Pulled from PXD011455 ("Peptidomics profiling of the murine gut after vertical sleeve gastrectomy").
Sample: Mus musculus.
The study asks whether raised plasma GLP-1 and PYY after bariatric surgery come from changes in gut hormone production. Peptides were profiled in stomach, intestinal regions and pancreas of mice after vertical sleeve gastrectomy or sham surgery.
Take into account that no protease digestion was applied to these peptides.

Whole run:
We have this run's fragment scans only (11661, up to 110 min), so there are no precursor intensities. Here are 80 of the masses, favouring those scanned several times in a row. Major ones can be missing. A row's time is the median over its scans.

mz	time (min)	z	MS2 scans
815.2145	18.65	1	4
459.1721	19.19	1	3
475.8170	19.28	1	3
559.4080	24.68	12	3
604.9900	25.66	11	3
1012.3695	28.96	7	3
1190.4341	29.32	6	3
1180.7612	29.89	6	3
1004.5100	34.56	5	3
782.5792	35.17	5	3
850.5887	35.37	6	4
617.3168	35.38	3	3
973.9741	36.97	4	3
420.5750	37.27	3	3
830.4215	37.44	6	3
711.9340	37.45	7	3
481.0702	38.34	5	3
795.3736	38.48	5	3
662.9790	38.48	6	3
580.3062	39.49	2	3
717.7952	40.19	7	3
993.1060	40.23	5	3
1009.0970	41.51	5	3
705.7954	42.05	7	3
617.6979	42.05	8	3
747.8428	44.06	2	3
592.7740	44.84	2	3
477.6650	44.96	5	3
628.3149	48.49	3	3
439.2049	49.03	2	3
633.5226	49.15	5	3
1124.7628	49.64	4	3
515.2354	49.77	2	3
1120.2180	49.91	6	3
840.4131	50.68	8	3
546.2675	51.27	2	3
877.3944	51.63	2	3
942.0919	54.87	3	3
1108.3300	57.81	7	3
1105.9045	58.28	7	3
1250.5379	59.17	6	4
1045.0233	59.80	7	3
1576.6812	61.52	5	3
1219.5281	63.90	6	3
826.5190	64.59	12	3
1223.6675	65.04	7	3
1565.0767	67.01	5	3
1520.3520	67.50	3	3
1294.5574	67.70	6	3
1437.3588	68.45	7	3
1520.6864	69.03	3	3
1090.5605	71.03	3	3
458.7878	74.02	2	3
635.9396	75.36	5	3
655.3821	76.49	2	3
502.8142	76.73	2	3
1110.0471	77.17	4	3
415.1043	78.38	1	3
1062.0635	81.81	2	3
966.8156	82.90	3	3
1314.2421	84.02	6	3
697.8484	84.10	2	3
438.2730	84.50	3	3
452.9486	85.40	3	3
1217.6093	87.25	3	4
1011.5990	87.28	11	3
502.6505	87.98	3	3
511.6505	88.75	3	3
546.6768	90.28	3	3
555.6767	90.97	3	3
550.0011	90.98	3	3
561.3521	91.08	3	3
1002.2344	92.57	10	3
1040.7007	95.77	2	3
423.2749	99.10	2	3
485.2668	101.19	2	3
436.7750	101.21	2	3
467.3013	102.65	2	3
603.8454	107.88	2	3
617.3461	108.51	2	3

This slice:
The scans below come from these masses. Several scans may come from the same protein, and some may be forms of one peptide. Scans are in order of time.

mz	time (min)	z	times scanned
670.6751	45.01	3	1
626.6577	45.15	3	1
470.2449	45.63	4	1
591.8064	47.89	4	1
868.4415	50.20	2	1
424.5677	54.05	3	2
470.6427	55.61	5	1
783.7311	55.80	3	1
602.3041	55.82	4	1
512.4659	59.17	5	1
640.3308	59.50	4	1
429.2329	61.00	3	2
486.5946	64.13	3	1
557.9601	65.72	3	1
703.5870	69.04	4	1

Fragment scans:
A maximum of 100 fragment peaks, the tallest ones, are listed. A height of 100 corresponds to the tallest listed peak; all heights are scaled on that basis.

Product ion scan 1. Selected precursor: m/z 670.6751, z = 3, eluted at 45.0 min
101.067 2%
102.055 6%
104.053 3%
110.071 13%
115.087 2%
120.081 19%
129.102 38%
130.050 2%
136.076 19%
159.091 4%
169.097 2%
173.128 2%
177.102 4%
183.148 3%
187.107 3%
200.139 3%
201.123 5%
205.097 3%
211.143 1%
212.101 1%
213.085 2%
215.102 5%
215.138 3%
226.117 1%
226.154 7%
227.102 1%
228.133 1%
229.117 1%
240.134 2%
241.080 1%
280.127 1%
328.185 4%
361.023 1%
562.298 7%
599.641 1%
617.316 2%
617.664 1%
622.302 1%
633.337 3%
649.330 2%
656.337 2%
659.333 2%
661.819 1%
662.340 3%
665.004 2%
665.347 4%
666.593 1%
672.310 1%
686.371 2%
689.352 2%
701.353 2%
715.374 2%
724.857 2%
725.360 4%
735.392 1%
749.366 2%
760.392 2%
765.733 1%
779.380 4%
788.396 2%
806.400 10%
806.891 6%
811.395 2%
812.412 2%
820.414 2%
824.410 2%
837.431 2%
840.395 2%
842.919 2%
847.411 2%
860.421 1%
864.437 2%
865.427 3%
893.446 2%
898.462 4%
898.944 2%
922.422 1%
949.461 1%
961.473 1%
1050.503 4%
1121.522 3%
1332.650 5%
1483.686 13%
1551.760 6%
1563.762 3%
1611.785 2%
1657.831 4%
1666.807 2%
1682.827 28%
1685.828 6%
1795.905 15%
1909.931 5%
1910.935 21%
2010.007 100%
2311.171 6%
Call: VDIAKEC(cam)ERYLAPKGFGG
Conf.: 99%
From: Pancreatic alpha-amylase 2a5 (Amy2a5, P00688)
Peak assignments: 102.055 = imm(E) | 120.081 = imm(F) | 136.076 = imm(Y) | 187.107 = a2 | 215.102 = b2 | 280.127 = y3 | 328.185 = b3 | 562.298 = y6 | 633.337 = y7 | 665.004 = p-NH3^3 | 689.352 = b11^2 | 724.857 = b12^2 | 806.400 = y14^2 | 837.431 = b14^2 | 898.462 = y16^2 | 1483.686 = y13 | 1611.785 = y14 | 1682.827 = y15 | 1795.905 = y16 | 1910.935 = y17 | 2010.007 = p

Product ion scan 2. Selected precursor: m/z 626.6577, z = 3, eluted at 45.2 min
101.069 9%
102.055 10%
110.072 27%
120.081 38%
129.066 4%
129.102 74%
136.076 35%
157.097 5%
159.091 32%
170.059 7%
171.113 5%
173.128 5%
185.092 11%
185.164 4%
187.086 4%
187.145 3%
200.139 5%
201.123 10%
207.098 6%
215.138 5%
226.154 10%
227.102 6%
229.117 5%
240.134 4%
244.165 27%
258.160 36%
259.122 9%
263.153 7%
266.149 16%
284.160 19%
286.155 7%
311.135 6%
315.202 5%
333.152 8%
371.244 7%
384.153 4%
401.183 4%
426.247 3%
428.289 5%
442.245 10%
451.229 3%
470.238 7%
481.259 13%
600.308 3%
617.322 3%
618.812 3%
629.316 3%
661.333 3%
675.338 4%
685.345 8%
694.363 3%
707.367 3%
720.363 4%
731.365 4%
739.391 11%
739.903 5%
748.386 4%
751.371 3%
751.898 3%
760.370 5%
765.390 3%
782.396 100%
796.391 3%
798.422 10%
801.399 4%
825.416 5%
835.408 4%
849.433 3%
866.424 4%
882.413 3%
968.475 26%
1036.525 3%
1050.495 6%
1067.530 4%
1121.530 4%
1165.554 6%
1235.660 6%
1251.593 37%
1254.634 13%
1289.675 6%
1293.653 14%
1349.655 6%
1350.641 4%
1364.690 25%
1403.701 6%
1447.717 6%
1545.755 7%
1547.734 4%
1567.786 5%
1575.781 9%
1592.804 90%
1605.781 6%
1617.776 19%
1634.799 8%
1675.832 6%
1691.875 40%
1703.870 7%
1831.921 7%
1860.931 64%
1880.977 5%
Call: WVDIAKEC(cam)ERYLAPK
Conf.: 99%
From: Pancreatic alpha-amylase 2a5 (Amy2a5, P00688)
Peak assignments: 102.055 = imm(E) | 129.102 = y1-H2O | 136.076 = imm(Y) | 159.091 = imm(W) | 200.139 = internal AK | 201.123 = internal DI-CO | 226.154 = y2-H2O | 229.117 = internal DI | 244.165 = y2 | 258.160 = a2 | 286.155 = b2 | 315.202 = y3 | 401.183 = b3 | 428.289 = y4 | 739.391 = y12^2 | 782.396 = b12^2 | 825.416 = b7-NH3 | 866.424 = b14^2 | 1036.525 = y8 | 1165.554 = y9 | 1293.653 = y10 | 1364.690 = y11 | 1545.755 = b12-H2O | 1575.781 = y13-NH3 | 1592.804 = y13 | 1617.776 = b13-NH3 | 1634.799 = b13 | 1691.875 = y14

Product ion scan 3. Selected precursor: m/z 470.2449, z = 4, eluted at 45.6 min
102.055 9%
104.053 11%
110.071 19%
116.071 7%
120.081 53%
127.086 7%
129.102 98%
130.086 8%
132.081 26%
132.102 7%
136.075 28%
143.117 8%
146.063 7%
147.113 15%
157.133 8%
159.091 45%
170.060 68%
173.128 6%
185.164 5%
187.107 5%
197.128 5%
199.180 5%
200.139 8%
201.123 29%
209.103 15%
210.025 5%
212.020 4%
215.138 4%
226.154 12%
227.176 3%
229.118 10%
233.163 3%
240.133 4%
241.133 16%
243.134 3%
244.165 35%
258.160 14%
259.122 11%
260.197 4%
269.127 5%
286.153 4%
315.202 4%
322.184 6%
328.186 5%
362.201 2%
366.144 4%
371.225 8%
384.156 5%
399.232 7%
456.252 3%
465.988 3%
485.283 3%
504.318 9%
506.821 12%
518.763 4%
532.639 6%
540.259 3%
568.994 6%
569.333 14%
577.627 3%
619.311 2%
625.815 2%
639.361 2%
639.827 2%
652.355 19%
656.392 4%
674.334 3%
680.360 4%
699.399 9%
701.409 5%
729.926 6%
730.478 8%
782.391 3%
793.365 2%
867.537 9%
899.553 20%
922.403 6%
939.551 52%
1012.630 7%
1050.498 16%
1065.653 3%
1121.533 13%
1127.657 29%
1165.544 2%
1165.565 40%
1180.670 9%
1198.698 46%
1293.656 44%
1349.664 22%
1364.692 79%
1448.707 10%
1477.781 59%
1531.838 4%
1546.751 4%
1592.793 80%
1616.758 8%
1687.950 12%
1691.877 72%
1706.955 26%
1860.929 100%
The same neutral mass as scan 2, at another charge and at about the same time. Shared peaks include scan 2's b12^2, y2, y3, y9, y10, y11, y13 and y14.
Call: WVDIAKEC(cam)ERYLAPK
Conf.: 99%
From: Pancreatic alpha-amylase 2a5 (Amy2a5, P00688)
Peak assignments: 102.055 = imm(E) | 129.102 = y1-H2O | 130.086 = y1-NH3 | 136.075 = imm(Y) | 147.113 = y1 | 159.091 = imm(W) | 226.154 = y2-H2O | 244.165 = y2 | 258.160 = a2 | 286.153 = b2 | 315.202 = y3 | 328.186 = internal VDI | 465.988 = p-NH3^4 | 518.763 = y8^2 | 674.334 = y11-NH3^2 | 782.391 = b12^2 | 1165.565 = y9 | 1293.656 = y10 | 1364.692 = y11 | 1477.781 = y12 | 1592.793 = y13 | 1691.877 = y14

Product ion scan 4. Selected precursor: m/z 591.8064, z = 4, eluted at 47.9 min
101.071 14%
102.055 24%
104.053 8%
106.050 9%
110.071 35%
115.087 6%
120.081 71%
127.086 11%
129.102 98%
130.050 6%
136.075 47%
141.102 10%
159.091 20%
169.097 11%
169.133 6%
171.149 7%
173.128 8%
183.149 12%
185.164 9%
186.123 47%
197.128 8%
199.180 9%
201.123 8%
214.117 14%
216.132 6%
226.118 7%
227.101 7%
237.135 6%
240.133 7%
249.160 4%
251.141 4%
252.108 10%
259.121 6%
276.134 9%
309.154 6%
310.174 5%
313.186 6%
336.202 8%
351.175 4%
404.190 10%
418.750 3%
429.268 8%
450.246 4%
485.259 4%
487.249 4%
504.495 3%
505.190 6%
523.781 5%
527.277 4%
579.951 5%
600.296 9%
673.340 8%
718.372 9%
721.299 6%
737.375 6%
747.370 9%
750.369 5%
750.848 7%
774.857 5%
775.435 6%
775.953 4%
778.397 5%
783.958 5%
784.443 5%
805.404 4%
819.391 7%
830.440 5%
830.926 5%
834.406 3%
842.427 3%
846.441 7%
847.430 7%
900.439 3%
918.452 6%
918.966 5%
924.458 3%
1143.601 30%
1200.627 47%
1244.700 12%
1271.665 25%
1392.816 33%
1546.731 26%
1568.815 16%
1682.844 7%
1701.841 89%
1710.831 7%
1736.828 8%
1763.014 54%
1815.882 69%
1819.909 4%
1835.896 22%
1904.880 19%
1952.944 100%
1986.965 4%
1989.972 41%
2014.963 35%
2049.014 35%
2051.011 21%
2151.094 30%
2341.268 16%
Call: NVVVHNPSRPWWERYQPIS
Conf.: 90%
From: Pancreatic alpha-amylase 2a5 (Amy2a5, P00688)
Peak assignments: 101.071 = imm(Q) | 102.055 = imm(E) | 106.050 = y1 | 110.071 = imm(H) | 136.075 = imm(Y) | 159.091 = imm(W) | 186.123 = a2 | 201.123 = y2-H2O | 214.117 = b2 | 313.186 = b3 | 336.202 = internal VVH | 351.175 = internal VHN | 450.246 = internal VVHN | 842.427 = y13-H2O^2 | 1701.841 = y13 | 1815.882 = y14 | 1952.944 = y15 | 2049.014 = b16 | 2151.094 = y17

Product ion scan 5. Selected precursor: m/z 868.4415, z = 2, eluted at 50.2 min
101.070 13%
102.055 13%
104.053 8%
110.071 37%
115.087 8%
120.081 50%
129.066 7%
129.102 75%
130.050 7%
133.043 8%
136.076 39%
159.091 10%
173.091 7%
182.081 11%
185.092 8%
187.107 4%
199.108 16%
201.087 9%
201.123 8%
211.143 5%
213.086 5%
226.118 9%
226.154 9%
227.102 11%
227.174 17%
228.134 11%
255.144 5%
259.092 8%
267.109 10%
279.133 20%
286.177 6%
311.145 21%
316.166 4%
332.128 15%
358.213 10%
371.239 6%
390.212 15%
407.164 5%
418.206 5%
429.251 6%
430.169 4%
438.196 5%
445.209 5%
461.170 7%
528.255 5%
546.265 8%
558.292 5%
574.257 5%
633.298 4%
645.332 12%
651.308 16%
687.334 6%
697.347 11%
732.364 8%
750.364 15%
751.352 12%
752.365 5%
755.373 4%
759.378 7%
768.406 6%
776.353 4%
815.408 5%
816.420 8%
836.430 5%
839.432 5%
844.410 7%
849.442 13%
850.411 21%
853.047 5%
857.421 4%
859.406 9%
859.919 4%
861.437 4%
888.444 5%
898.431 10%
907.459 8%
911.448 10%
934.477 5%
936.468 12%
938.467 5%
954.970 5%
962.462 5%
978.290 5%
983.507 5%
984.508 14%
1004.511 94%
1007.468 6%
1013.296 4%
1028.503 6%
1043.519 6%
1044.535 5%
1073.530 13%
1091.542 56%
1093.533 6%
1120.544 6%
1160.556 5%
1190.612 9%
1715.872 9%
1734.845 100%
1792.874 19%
Call: GFGGVQVSPPNENVVVH
Conf.: 90%
From: Pancreatic alpha-amylase 2a5 (Amy2a5, P00688)
Peak assignments: 101.070 = imm(Q) | 102.055 = imm(E) | 110.071 = imm(H) | 120.081 = imm(F) | 255.144 = y2 | 390.212 = a5 | 418.206 = b5 | 438.196 = internal PPNE | 528.255 = b6-H2O | 546.265 = b6 | 645.332 = b7 | 651.308 = internal PPNENV | 732.364 = b8 | 859.919 = p-NH3^2 | 907.459 = y8 | 1004.511 = y9 | 1073.530 = y10-H2O | 1091.542 = y10 | 1190.612 = y11

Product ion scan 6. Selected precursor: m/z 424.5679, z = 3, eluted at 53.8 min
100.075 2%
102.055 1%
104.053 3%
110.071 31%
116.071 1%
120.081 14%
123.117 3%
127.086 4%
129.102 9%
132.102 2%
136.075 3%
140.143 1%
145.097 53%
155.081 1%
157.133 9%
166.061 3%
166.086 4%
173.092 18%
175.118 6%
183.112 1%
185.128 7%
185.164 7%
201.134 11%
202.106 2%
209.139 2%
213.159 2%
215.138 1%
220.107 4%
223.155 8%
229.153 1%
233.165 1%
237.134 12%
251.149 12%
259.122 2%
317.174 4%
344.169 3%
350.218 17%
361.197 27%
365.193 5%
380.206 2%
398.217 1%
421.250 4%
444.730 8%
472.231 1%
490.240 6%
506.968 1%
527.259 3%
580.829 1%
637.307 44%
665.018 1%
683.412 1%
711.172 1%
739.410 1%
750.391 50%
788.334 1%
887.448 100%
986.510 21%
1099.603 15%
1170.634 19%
Call: TAIVHLFEWR
Conf.: 99%
From: Pancreatic alpha-amylase 2a5 (Amy2a5, P00688) (or a close relative)
Peak assignments: 102.055 = imm(E) | 110.071 = imm(H) | 120.081 = imm(F) | 145.097 = a2 | 155.081 = b2-H2O | 157.133 = internal AI-CO | 173.092 = b2 | 175.118 = y1 | 185.128 = internal AI | 185.164 = internal IV-CO | 209.139 = internal VH-CO | 213.159 = internal IV | 223.155 = internal HL-CO | 237.134 = internal VH | 251.149 = internal HL | 344.169 = y2-NH3 | 350.218 = internal IVH | 361.197 = y2 | 398.217 = internal HLF | 472.231 = y3-H2O | 490.240 = y3 | 527.259 = internal HLFE | 637.307 = y4 | 750.391 = y5 | 887.448 = y6 | 986.510 = y7 | 1099.603 = y8 | 1170.634 = y9

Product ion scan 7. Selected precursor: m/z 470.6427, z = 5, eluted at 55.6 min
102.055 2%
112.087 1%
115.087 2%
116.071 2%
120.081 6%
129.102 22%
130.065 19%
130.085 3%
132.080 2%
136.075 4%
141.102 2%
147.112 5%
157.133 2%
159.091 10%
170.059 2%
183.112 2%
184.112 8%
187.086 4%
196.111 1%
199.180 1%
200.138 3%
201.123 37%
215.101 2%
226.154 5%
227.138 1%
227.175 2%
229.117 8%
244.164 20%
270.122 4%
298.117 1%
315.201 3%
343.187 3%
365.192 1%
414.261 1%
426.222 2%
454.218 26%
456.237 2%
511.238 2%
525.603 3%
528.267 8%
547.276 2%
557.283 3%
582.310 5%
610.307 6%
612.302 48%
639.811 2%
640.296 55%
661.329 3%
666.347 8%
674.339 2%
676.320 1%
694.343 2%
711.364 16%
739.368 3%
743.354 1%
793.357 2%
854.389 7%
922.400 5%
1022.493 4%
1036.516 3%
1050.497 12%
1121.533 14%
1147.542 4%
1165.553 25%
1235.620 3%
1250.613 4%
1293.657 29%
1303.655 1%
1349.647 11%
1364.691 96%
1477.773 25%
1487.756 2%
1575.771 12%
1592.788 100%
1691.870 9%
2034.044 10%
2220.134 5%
Relative to scan 2, the neutral mass is about 471.23 Da heavier. The peaks in common include scan 2's y2, y3, y8, y9, y10, y11, y13 and y14.
Call: EWRWVDIAKEC(cam)ERYLAPK
Conf.: 99%
From: Pancreatic alpha-amylase 2a5 (Amy2a5, P00688)
Peak assignments: 102.055 = a1 | 112.087 = imm(R-NH3) | 129.102 = y1-H2O | 130.085 = y1-NH3 | 136.075 = imm(Y) | 147.112 = y1 | 159.091 = imm(W) | 200.138 = internal AK | 201.123 = internal DI-CO | 215.101 = internal VD | 226.154 = y2-H2O | 227.138 = y2-NH3 | 229.117 = internal DI | 244.164 = y2 | 298.117 = b2-H2O | 315.201 = y3 | 343.187 = internal WR | 454.218 = b3-H2O | 557.283 = internal RWVD | 640.296 = b4-H2O | 674.339 = y11-NH3^2 | 739.368 = b5-H2O | 793.357 = b12-NH3^2 | 854.389 = b6-H2O | 1036.516 = y8 | 1147.542 = y9-H2O | 1165.553 = y9 | 1293.657 = y10 | 1364.691 = y11 | 1477.773 = y12 | 1575.771 = y13-NH3 | 1592.788 = y13 | 1691.870 = y14 | 2034.044 = y16 | 2220.134 = y17

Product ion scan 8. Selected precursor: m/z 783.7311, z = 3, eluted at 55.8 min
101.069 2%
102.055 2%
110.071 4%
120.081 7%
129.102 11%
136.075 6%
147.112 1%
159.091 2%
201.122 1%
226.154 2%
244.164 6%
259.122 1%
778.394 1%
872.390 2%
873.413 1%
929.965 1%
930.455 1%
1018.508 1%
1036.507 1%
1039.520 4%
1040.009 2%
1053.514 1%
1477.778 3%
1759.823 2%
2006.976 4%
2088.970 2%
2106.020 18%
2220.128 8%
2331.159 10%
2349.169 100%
Same neutral mass as scan 7, at another charge and at about the same time. Shared peaks include scan 7's y1, y2, y8, y12 and y17.
Call: EWRWVDIAKEC(cam)ERYLAPK
Conf.: 90%
From: Pancreatic alpha-amylase 2a5 (Amy2a5, P00688)
Peak assignments: 102.055 = a1 | 129.102 = y1-H2O | 136.075 = imm(Y) | 147.112 = y1 | 159.091 = imm(W) | 226.154 = y2-H2O | 244.164 = y2 | 872.390 = b6 | 1018.508 = y8-H2O | 1036.507 = y8 | 1053.514 = b16^2 | 1477.778 = y12 | 2088.970 = b16-NH3 | 2106.020 = b16 | 2220.128 = y17 | 2349.169 = p

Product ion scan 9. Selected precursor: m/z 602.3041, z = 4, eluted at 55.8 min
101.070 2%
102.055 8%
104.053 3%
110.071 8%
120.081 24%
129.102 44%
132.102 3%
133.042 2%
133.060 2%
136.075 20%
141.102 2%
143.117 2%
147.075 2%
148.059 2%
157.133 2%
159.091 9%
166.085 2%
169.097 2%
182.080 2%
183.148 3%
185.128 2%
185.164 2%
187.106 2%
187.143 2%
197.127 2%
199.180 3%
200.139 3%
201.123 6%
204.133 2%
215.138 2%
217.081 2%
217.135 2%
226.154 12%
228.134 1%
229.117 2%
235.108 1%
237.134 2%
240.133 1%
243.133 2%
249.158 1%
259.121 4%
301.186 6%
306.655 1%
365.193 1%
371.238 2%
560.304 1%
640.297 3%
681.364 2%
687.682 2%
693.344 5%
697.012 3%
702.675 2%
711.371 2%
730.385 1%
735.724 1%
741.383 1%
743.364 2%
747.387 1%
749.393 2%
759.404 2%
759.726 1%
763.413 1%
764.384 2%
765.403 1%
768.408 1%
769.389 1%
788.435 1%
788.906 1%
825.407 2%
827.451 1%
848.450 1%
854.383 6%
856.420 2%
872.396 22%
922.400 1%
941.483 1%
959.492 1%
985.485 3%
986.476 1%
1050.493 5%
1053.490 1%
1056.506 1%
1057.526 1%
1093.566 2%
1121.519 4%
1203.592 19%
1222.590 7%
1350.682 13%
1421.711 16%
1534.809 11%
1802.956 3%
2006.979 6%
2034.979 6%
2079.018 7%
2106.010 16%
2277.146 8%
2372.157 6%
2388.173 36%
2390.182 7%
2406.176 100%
Relative to scan 7, this peptide measures about 57.01 Da heavier. Moved by the same mass: scan 7's y9 to 1222.590 (y10 here), y10 to 1350.682 (y11 here), y11 to 1421.711 (y12 here), y12 to 1534.809 (y13 here), y17 to 2277.146 (y18 here).
Call: EWRWVDIAKEC(cam)ERYLAPKG
Conf.: 99%
From: Pancreatic alpha-amylase 2a5 (Amy2a5, P00688)
Peak assignments: 102.055 = a1 | 133.042 = imm(C(cam)) | 136.075 = imm(Y) | 159.091 = imm(W) | 187.106 = y2-NH3 | 204.133 = y2 | 301.186 = y3 | 365.193 = y9^3 | 640.297 = b4-H2O | 702.675 = b16^3 | 711.371 = y12^2 | 759.404 = y13-NH3^2 | 759.726 = y18^3 | 825.407 = y14^2 | 854.383 = b6-H2O | 872.396 = b6 | 959.492 = y16-NH3^2 | 985.485 = b7 | 1056.506 = b8 | 1093.566 = y9 | 1222.590 = y10 | 1350.682 = y11 | 1421.711 = y12 | 1534.809 = y13 | 2006.979 = a15 | 2034.979 = b15 | 2106.010 = b16 | 2277.146 = y18

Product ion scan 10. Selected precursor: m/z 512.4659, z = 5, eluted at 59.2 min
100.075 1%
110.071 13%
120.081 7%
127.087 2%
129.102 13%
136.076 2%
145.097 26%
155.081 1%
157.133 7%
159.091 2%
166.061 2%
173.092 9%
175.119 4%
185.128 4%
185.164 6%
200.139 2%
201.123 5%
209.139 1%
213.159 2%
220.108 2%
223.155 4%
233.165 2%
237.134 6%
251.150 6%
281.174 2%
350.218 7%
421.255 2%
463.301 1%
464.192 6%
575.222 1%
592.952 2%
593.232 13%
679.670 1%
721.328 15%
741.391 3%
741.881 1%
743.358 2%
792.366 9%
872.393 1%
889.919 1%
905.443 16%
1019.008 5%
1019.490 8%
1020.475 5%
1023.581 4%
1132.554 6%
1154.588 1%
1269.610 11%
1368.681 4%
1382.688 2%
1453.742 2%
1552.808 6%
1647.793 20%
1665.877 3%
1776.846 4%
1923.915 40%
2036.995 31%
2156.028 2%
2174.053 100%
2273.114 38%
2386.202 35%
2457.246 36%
Compared with scan 6, the neutral mass is about 1286.61 Da heavier. The peaks in common include scan 6's b2 and y1. Moved by the same mass: scan 6's y2 to 1647.793 (y12 here), y3 to 1776.846 (y13 here), y4 to 1923.915 (y14 here), y5 to 2036.995 (y15 here), y6 to 2174.053 (y16 here).
Call: TAIVHLFEWRWVDIAKEC(cam)ER
Conf.: 99%
From: Pancreatic alpha-amylase 2a5 (Amy2a5, P00688) (or a close relative)
Peak assignments: 110.071 = imm(H) | 120.081 = imm(F) | 145.097 = a2 | 155.081 = b2-H2O | 157.133 = internal AI-CO | 159.091 = imm(W) | 173.092 = b2 | 175.119 = y1 | 185.128 = internal AI | 185.164 = internal IV-CO | 200.139 = internal AK | 209.139 = internal VH-CO | 213.159 = internal IV | 223.155 = internal HL-CO | 237.134 = internal VH | 251.150 = internal HL | 350.218 = internal IVH | 421.255 = internal AIVH | 463.301 = internal IVHL | 464.192 = y3 | 575.222 = y4-H2O | 592.952 = y13^3 | 593.232 = y4 | 679.670 = y15^3 | 721.328 = y5 | 792.366 = y6 | 905.443 = y7 | 1019.008 = y15^2 | 1020.475 = y8 | 1647.793 = y12 | 1776.846 = y13 | 1923.915 = y14 | 2036.995 = y15 | 2156.028 = y16-H2O | 2174.053 = y16 | 2273.114 = y17 | 2386.202 = y18 | 2457.246 = y19

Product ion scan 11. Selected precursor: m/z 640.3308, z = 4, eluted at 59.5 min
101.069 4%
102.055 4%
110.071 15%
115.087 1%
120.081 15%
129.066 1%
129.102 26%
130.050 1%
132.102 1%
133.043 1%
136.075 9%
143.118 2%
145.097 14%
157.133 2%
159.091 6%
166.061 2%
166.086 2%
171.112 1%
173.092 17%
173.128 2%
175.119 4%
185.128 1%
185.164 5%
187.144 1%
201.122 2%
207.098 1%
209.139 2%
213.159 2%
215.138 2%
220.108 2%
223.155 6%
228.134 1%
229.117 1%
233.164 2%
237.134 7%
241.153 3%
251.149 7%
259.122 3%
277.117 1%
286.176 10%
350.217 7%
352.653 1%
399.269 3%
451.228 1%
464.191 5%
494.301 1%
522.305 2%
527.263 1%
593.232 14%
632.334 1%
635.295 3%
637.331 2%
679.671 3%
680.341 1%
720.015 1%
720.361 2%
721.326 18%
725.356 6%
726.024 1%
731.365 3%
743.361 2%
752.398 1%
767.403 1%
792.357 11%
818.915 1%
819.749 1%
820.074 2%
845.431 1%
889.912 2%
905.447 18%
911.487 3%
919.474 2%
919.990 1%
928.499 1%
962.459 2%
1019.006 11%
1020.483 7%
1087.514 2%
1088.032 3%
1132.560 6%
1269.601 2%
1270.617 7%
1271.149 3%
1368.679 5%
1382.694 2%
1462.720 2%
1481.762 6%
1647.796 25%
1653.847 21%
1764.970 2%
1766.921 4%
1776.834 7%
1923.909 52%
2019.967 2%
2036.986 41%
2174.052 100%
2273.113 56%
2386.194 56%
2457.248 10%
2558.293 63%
Same neutral mass as scan 10, in a different charge state and at about the same time. Recurring here: scan 10's y14, y15, y15^2, y15^3, y16, y17, y18 and y19.
Call: TAIVHLFEWRWVDIAKEC(cam)ER
Conf.: 99%
From: Pancreatic alpha-amylase 2a5 (Amy2a5, P00688) (or a close relative)
Peak assignments: 102.055 = imm(E) | 110.071 = imm(H) | 120.081 = imm(F) | 133.043 = imm(C(cam)) | 145.097 = a2 | 157.133 = internal AI-CO | 159.091 = imm(W) | 173.092 = b2 | 175.119 = y1 | 185.128 = internal AI | 185.164 = internal IV-CO | 201.122 = internal DI-CO | 209.139 = internal VH-CO | 213.159 = internal IV | 223.155 = internal HL-CO | 229.117 = internal DI | 237.134 = internal VH | 251.149 = internal HL | 277.117 = internal FE | 286.176 = b3 | 350.217 = internal IVH | 352.653 = y5-NH3^2 | 464.191 = y3 | 522.305 = b5 | 527.263 = internal HLFE | 593.232 = y4 | 679.671 = y15^3 | 721.326 = y5 | 725.356 = y16^3 | 731.365 = y11^2 | 792.357 = y6 | 818.915 = b13-NH3^2 | 819.749 = y19^3 | 905.447 = y7 | 911.487 = b8 | 919.474 = b15^2 | 962.459 = y14^2 | 1019.006 = y15^2 | 1020.483 = y8 | 1087.514 = y16^2 | 1647.796 = y12 | 1653.847 = b13 | 1766.921 = b14 | 1776.834 = y13 | 1923.909 = y14 | 2019.967 = y15-NH3 | 2036.986 = y15 | 2174.052 = y16 | 2273.113 = y17 | 2386.194 = y18 | 2457.248 = y19 | 2558.293 = p

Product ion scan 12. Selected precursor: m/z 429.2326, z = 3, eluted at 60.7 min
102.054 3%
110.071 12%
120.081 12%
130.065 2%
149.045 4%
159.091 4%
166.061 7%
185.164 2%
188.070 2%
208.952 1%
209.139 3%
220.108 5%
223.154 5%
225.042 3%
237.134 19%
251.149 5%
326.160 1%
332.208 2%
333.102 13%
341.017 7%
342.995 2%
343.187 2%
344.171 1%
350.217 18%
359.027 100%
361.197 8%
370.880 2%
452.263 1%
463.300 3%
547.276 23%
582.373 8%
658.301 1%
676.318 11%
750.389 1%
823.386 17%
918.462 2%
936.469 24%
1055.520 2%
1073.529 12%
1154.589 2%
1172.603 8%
Call: IVHLFEWRW
Conf.: 99%
From: Pancreatic alpha-amylase 2a5 (Amy2a5, P00688) (or a close relative)
Peak assignments: 102.054 = imm(E) | 110.071 = imm(H) | 120.081 = imm(F) | 159.091 = imm(W) | 185.164 = a2 | 209.139 = internal VH-CO | 223.154 = internal HL-CO | 237.134 = internal VH | 251.149 = internal HL | 332.208 = b3-H2O | 343.187 = y2-H2O | 344.171 = y2-NH3 | 350.217 = b3 | 361.197 = y2 | 463.300 = b4 | 547.276 = y3 | 658.301 = y4-H2O | 676.318 = y4 | 823.386 = y5 | 918.462 = y6-H2O | 936.469 = y6 | 1055.520 = y7-H2O | 1073.529 = y7 | 1154.589 = y8-H2O | 1172.603 = y8

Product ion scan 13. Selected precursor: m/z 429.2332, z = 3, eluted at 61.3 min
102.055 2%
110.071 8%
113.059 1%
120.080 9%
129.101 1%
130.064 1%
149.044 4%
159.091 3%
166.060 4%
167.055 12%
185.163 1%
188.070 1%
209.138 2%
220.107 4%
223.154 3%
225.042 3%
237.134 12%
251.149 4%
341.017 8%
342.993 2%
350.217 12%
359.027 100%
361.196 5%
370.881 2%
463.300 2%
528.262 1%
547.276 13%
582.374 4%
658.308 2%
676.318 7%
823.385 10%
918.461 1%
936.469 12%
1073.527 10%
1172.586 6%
Same precursor as scan 12. The peaks in common include scan 12's b4, y2, y3, y4, y5, y6, y7 and y8.
Call: IVHLFEWRW
Conf.: 99%
From: Pancreatic alpha-amylase 2a5 (Amy2a5, P00688) (or a close relative)
Peak assignments: 102.055 = imm(E) | 110.071 = imm(H) | 120.080 = imm(F) | 159.091 = imm(W) | 185.163 = a2 | 350.217 = b3 | 361.196 = y2 | 463.300 = b4 | 528.262 = y7-H2O^2 | 547.276 = y3 | 658.308 = y4-H2O | 676.318 = y4 | 823.385 = y5 | 918.461 = y6-H2O | 936.469 = y6 | 1073.527 = y7 | 1172.586 = y8

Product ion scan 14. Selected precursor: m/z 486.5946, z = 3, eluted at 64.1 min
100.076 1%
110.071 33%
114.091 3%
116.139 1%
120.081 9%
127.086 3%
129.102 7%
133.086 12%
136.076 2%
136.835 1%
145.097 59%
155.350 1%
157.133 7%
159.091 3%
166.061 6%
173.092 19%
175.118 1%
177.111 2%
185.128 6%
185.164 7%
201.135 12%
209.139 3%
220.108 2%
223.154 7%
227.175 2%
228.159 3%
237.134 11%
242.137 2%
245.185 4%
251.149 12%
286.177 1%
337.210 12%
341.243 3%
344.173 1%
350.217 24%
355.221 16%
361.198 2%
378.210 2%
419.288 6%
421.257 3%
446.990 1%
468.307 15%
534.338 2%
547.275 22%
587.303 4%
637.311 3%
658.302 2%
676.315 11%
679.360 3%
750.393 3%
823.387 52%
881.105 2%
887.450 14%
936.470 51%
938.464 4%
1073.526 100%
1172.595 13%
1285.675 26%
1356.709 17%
Against scan 13, this peptide measures about 172.08 Da heavier. Shared peaks include that scan's y2, y3, y4, y5, y6, y7 and y8.
Call: TAIVHLFEWRW
Conf.: 99%
From: Pancreatic alpha-amylase 2a5 (Amy2a5, P00688) (or a close relative)
Peak assignments: 110.071 = imm(H) | 120.081 = imm(F) | 145.097 = a2 | 157.133 = internal AI-CO | 159.091 = imm(W) | 173.092 = b2 | 185.128 = internal AI | 209.139 = internal VH-CO | 223.154 = internal HL-CO | 237.134 = internal VH | 251.149 = internal HL | 286.177 = b3 | 344.173 = y2-NH3 | 350.217 = internal IVH | 361.198 = y2 | 421.257 = internal AIVH | 547.275 = y3 | 658.302 = y4-H2O | 676.315 = y4 | 823.387 = y5 | 936.470 = y6 | 1073.526 = y7 | 1172.595 = y8 | 1285.675 = y9 | 1356.709 = y10

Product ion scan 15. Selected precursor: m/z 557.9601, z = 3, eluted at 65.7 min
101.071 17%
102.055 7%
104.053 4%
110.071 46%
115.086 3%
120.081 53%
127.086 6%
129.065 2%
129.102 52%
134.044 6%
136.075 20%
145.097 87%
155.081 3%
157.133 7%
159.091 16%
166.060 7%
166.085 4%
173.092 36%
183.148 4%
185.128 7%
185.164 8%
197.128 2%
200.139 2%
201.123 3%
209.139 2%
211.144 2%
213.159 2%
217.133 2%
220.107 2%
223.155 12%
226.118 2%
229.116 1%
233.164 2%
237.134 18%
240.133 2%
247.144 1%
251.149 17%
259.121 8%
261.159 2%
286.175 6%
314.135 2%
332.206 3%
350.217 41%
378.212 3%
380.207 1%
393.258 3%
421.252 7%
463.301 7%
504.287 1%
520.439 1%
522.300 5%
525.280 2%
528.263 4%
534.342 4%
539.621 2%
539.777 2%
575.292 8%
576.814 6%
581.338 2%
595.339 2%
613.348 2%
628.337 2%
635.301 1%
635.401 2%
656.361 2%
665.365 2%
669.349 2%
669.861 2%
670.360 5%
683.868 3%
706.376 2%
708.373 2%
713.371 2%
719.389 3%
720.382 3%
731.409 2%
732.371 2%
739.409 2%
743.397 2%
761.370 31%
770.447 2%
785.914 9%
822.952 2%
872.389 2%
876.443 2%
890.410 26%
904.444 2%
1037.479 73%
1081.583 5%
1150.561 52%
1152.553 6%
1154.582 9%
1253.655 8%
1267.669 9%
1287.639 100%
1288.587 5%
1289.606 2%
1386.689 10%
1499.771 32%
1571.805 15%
Compared with scan 14, this peptide measures about 214.10 Da heavier. The peaks in common include that scan's b2 and b3. Moved by the same mass: scan 14's y2 to 575.292 (y4 here), y3 to 761.370 (y5 here), y4 to 890.410 (y6 here), y5 to 1037.479 (y7 here), y6 to 1150.561 (y8 here).
Call: TAIVHLFEWRWVD
Conf.: 99%
From: Pancreatic alpha-amylase 2a5 (Amy2a5, P00688) (or a close relative)
Peak assignments: 102.055 = imm(E) | 110.071 = imm(H) | 120.081 = imm(F) | 134.044 = y1 | 145.097 = a2 | 155.081 = b2-H2O | 157.133 = internal AI-CO | 159.091 = imm(W) | 173.092 = b2 | 185.128 = internal AI | 185.164 = internal IV-CO | 209.139 = internal VH-CO | 213.159 = internal IV | 223.155 = internal HL-CO | 233.164 = internal LF-CO | 237.134 = internal VH | 251.149 = internal HL | 261.159 = internal LF | 286.175 = b3 | 350.217 = internal IVH | 421.252 = internal AIVH | 463.301 = internal IVHL | 504.287 = b5-H2O | 522.300 = b5 | 575.292 = y4 | 628.337 = internal WRWV | 635.301 = y9-H2O^2 | 720.382 = b11^2 | 761.370 = y5 | 785.914 = y12^2 | 890.410 = y6 | 1037.479 = y7 | 1150.561 = y8 | 1386.689 = y10 | 1499.771 = y11

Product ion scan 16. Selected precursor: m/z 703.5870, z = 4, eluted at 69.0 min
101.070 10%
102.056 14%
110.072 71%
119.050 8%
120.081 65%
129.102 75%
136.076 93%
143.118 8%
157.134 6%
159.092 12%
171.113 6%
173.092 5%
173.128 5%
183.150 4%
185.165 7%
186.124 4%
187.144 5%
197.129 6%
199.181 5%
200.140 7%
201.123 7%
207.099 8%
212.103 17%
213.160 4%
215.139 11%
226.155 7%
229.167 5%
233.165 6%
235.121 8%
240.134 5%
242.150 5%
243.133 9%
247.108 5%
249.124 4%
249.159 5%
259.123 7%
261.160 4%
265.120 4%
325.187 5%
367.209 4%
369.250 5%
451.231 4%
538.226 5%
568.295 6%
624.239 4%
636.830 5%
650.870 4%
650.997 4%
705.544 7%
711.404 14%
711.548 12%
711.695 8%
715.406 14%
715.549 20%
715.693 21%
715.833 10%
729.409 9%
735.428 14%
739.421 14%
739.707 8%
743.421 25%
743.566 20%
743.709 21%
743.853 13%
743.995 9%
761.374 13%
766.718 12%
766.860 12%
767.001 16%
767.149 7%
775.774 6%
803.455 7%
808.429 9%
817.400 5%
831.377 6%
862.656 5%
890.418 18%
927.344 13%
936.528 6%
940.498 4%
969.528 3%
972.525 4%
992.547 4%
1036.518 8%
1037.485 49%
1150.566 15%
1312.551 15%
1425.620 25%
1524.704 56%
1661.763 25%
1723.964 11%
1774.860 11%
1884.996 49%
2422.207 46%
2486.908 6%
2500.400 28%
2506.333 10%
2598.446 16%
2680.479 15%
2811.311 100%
Against scan 15, the neutral mass is about 1139.46 Da heavier. Recurring here: that scan's y5, y6, y7 and y8. Moved by the same mass: that scan's b2 to 1312.551 (b12 here), b3 to 1425.620 (b13 here), b5 to 1661.763 (b15 here).
Call: (pyro)-QYDPHTSDGRTAIVHLFEWRWVD
Conf.: 90%
From: Pancreatic alpha-amylase 2a5 (Amy2a5, P00688)
Peak assignments: 101.070 = imm(Q) | 102.056 = imm(E) | 110.072 = imm(H) | 120.081 = imm(F) | 136.076 = imm(Y) | 159.092 = imm(W) | 173.092 = internal TA | 185.165 = internal IV-CO | 213.160 = internal IV | 233.165 = internal LF-CO | 235.121 = internal PH | 247.108 = a2 | 261.160 = internal LF | 538.226 = internal PHTSD | 624.239 = b5 | 761.374 = y5 | 831.377 = b15^2 | 890.418 = y6 | 927.344 = b8 | 1037.485 = y7 | 1150.566 = y8 | 1312.551 = b12 | 1425.620 = b13 | 1524.704 = b14 | 1661.763 = b15 | 1774.860 = b16 | 1884.996 = y15 | 2422.207 = y20 | 2811.311 = p

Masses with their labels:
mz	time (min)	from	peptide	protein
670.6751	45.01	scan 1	VDIAKEC(cam)ERYLAPKGFGG	Amy2a5
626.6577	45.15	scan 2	WVDIAKEC(cam)ERYLAPK	Amy2a5
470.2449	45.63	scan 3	WVDIAKEC(cam)ERYLAPK	Amy2a5
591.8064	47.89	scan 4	NVVVHNPSRPWWERYQPIS	Amy2a5
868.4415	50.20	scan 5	GFGGVQVSPPNENVVVH	Amy2a5
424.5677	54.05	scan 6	TAIVHLFEWR	Amy2a5 (or a close relative)
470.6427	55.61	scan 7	EWRWVDIAKEC(cam)ERYLAPK	Amy2a5
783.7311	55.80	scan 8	EWRWVDIAKEC(cam)ERYLAPK	Amy2a5
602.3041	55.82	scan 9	EWRWVDIAKEC(cam)ERYLAPKG	Amy2a5
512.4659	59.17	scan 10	TAIVHLFEWRWVDIAKEC(cam)ER	Amy2a5 (or a close relative)
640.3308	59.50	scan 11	TAIVHLFEWRWVDIAKEC(cam)ER	Amy2a5 (or a close relative)
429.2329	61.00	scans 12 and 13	IVHLFEWRW	Amy2a5 (or a close relative)
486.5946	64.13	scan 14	TAIVHLFEWRW	Amy2a5 (or a close relative)
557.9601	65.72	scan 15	TAIVHLFEWRWVD	Amy2a5 (or a close relative)
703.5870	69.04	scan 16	(pyro)-QYDPHTSDGRTAIVHLFEWRWVD	Amy2a5

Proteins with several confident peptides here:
- Scans 1, 2, 3, 4, 5, 6, 7, 8, 9, 10, 11, 12, 13, 14, 15 and 16: 12 peptides of Pancreatic alpha-amylase 2a5 (Amy2a5, P00688). These scans cover residues 16-81 of its 508 residues. 5 of the peptides could also come from a close relative.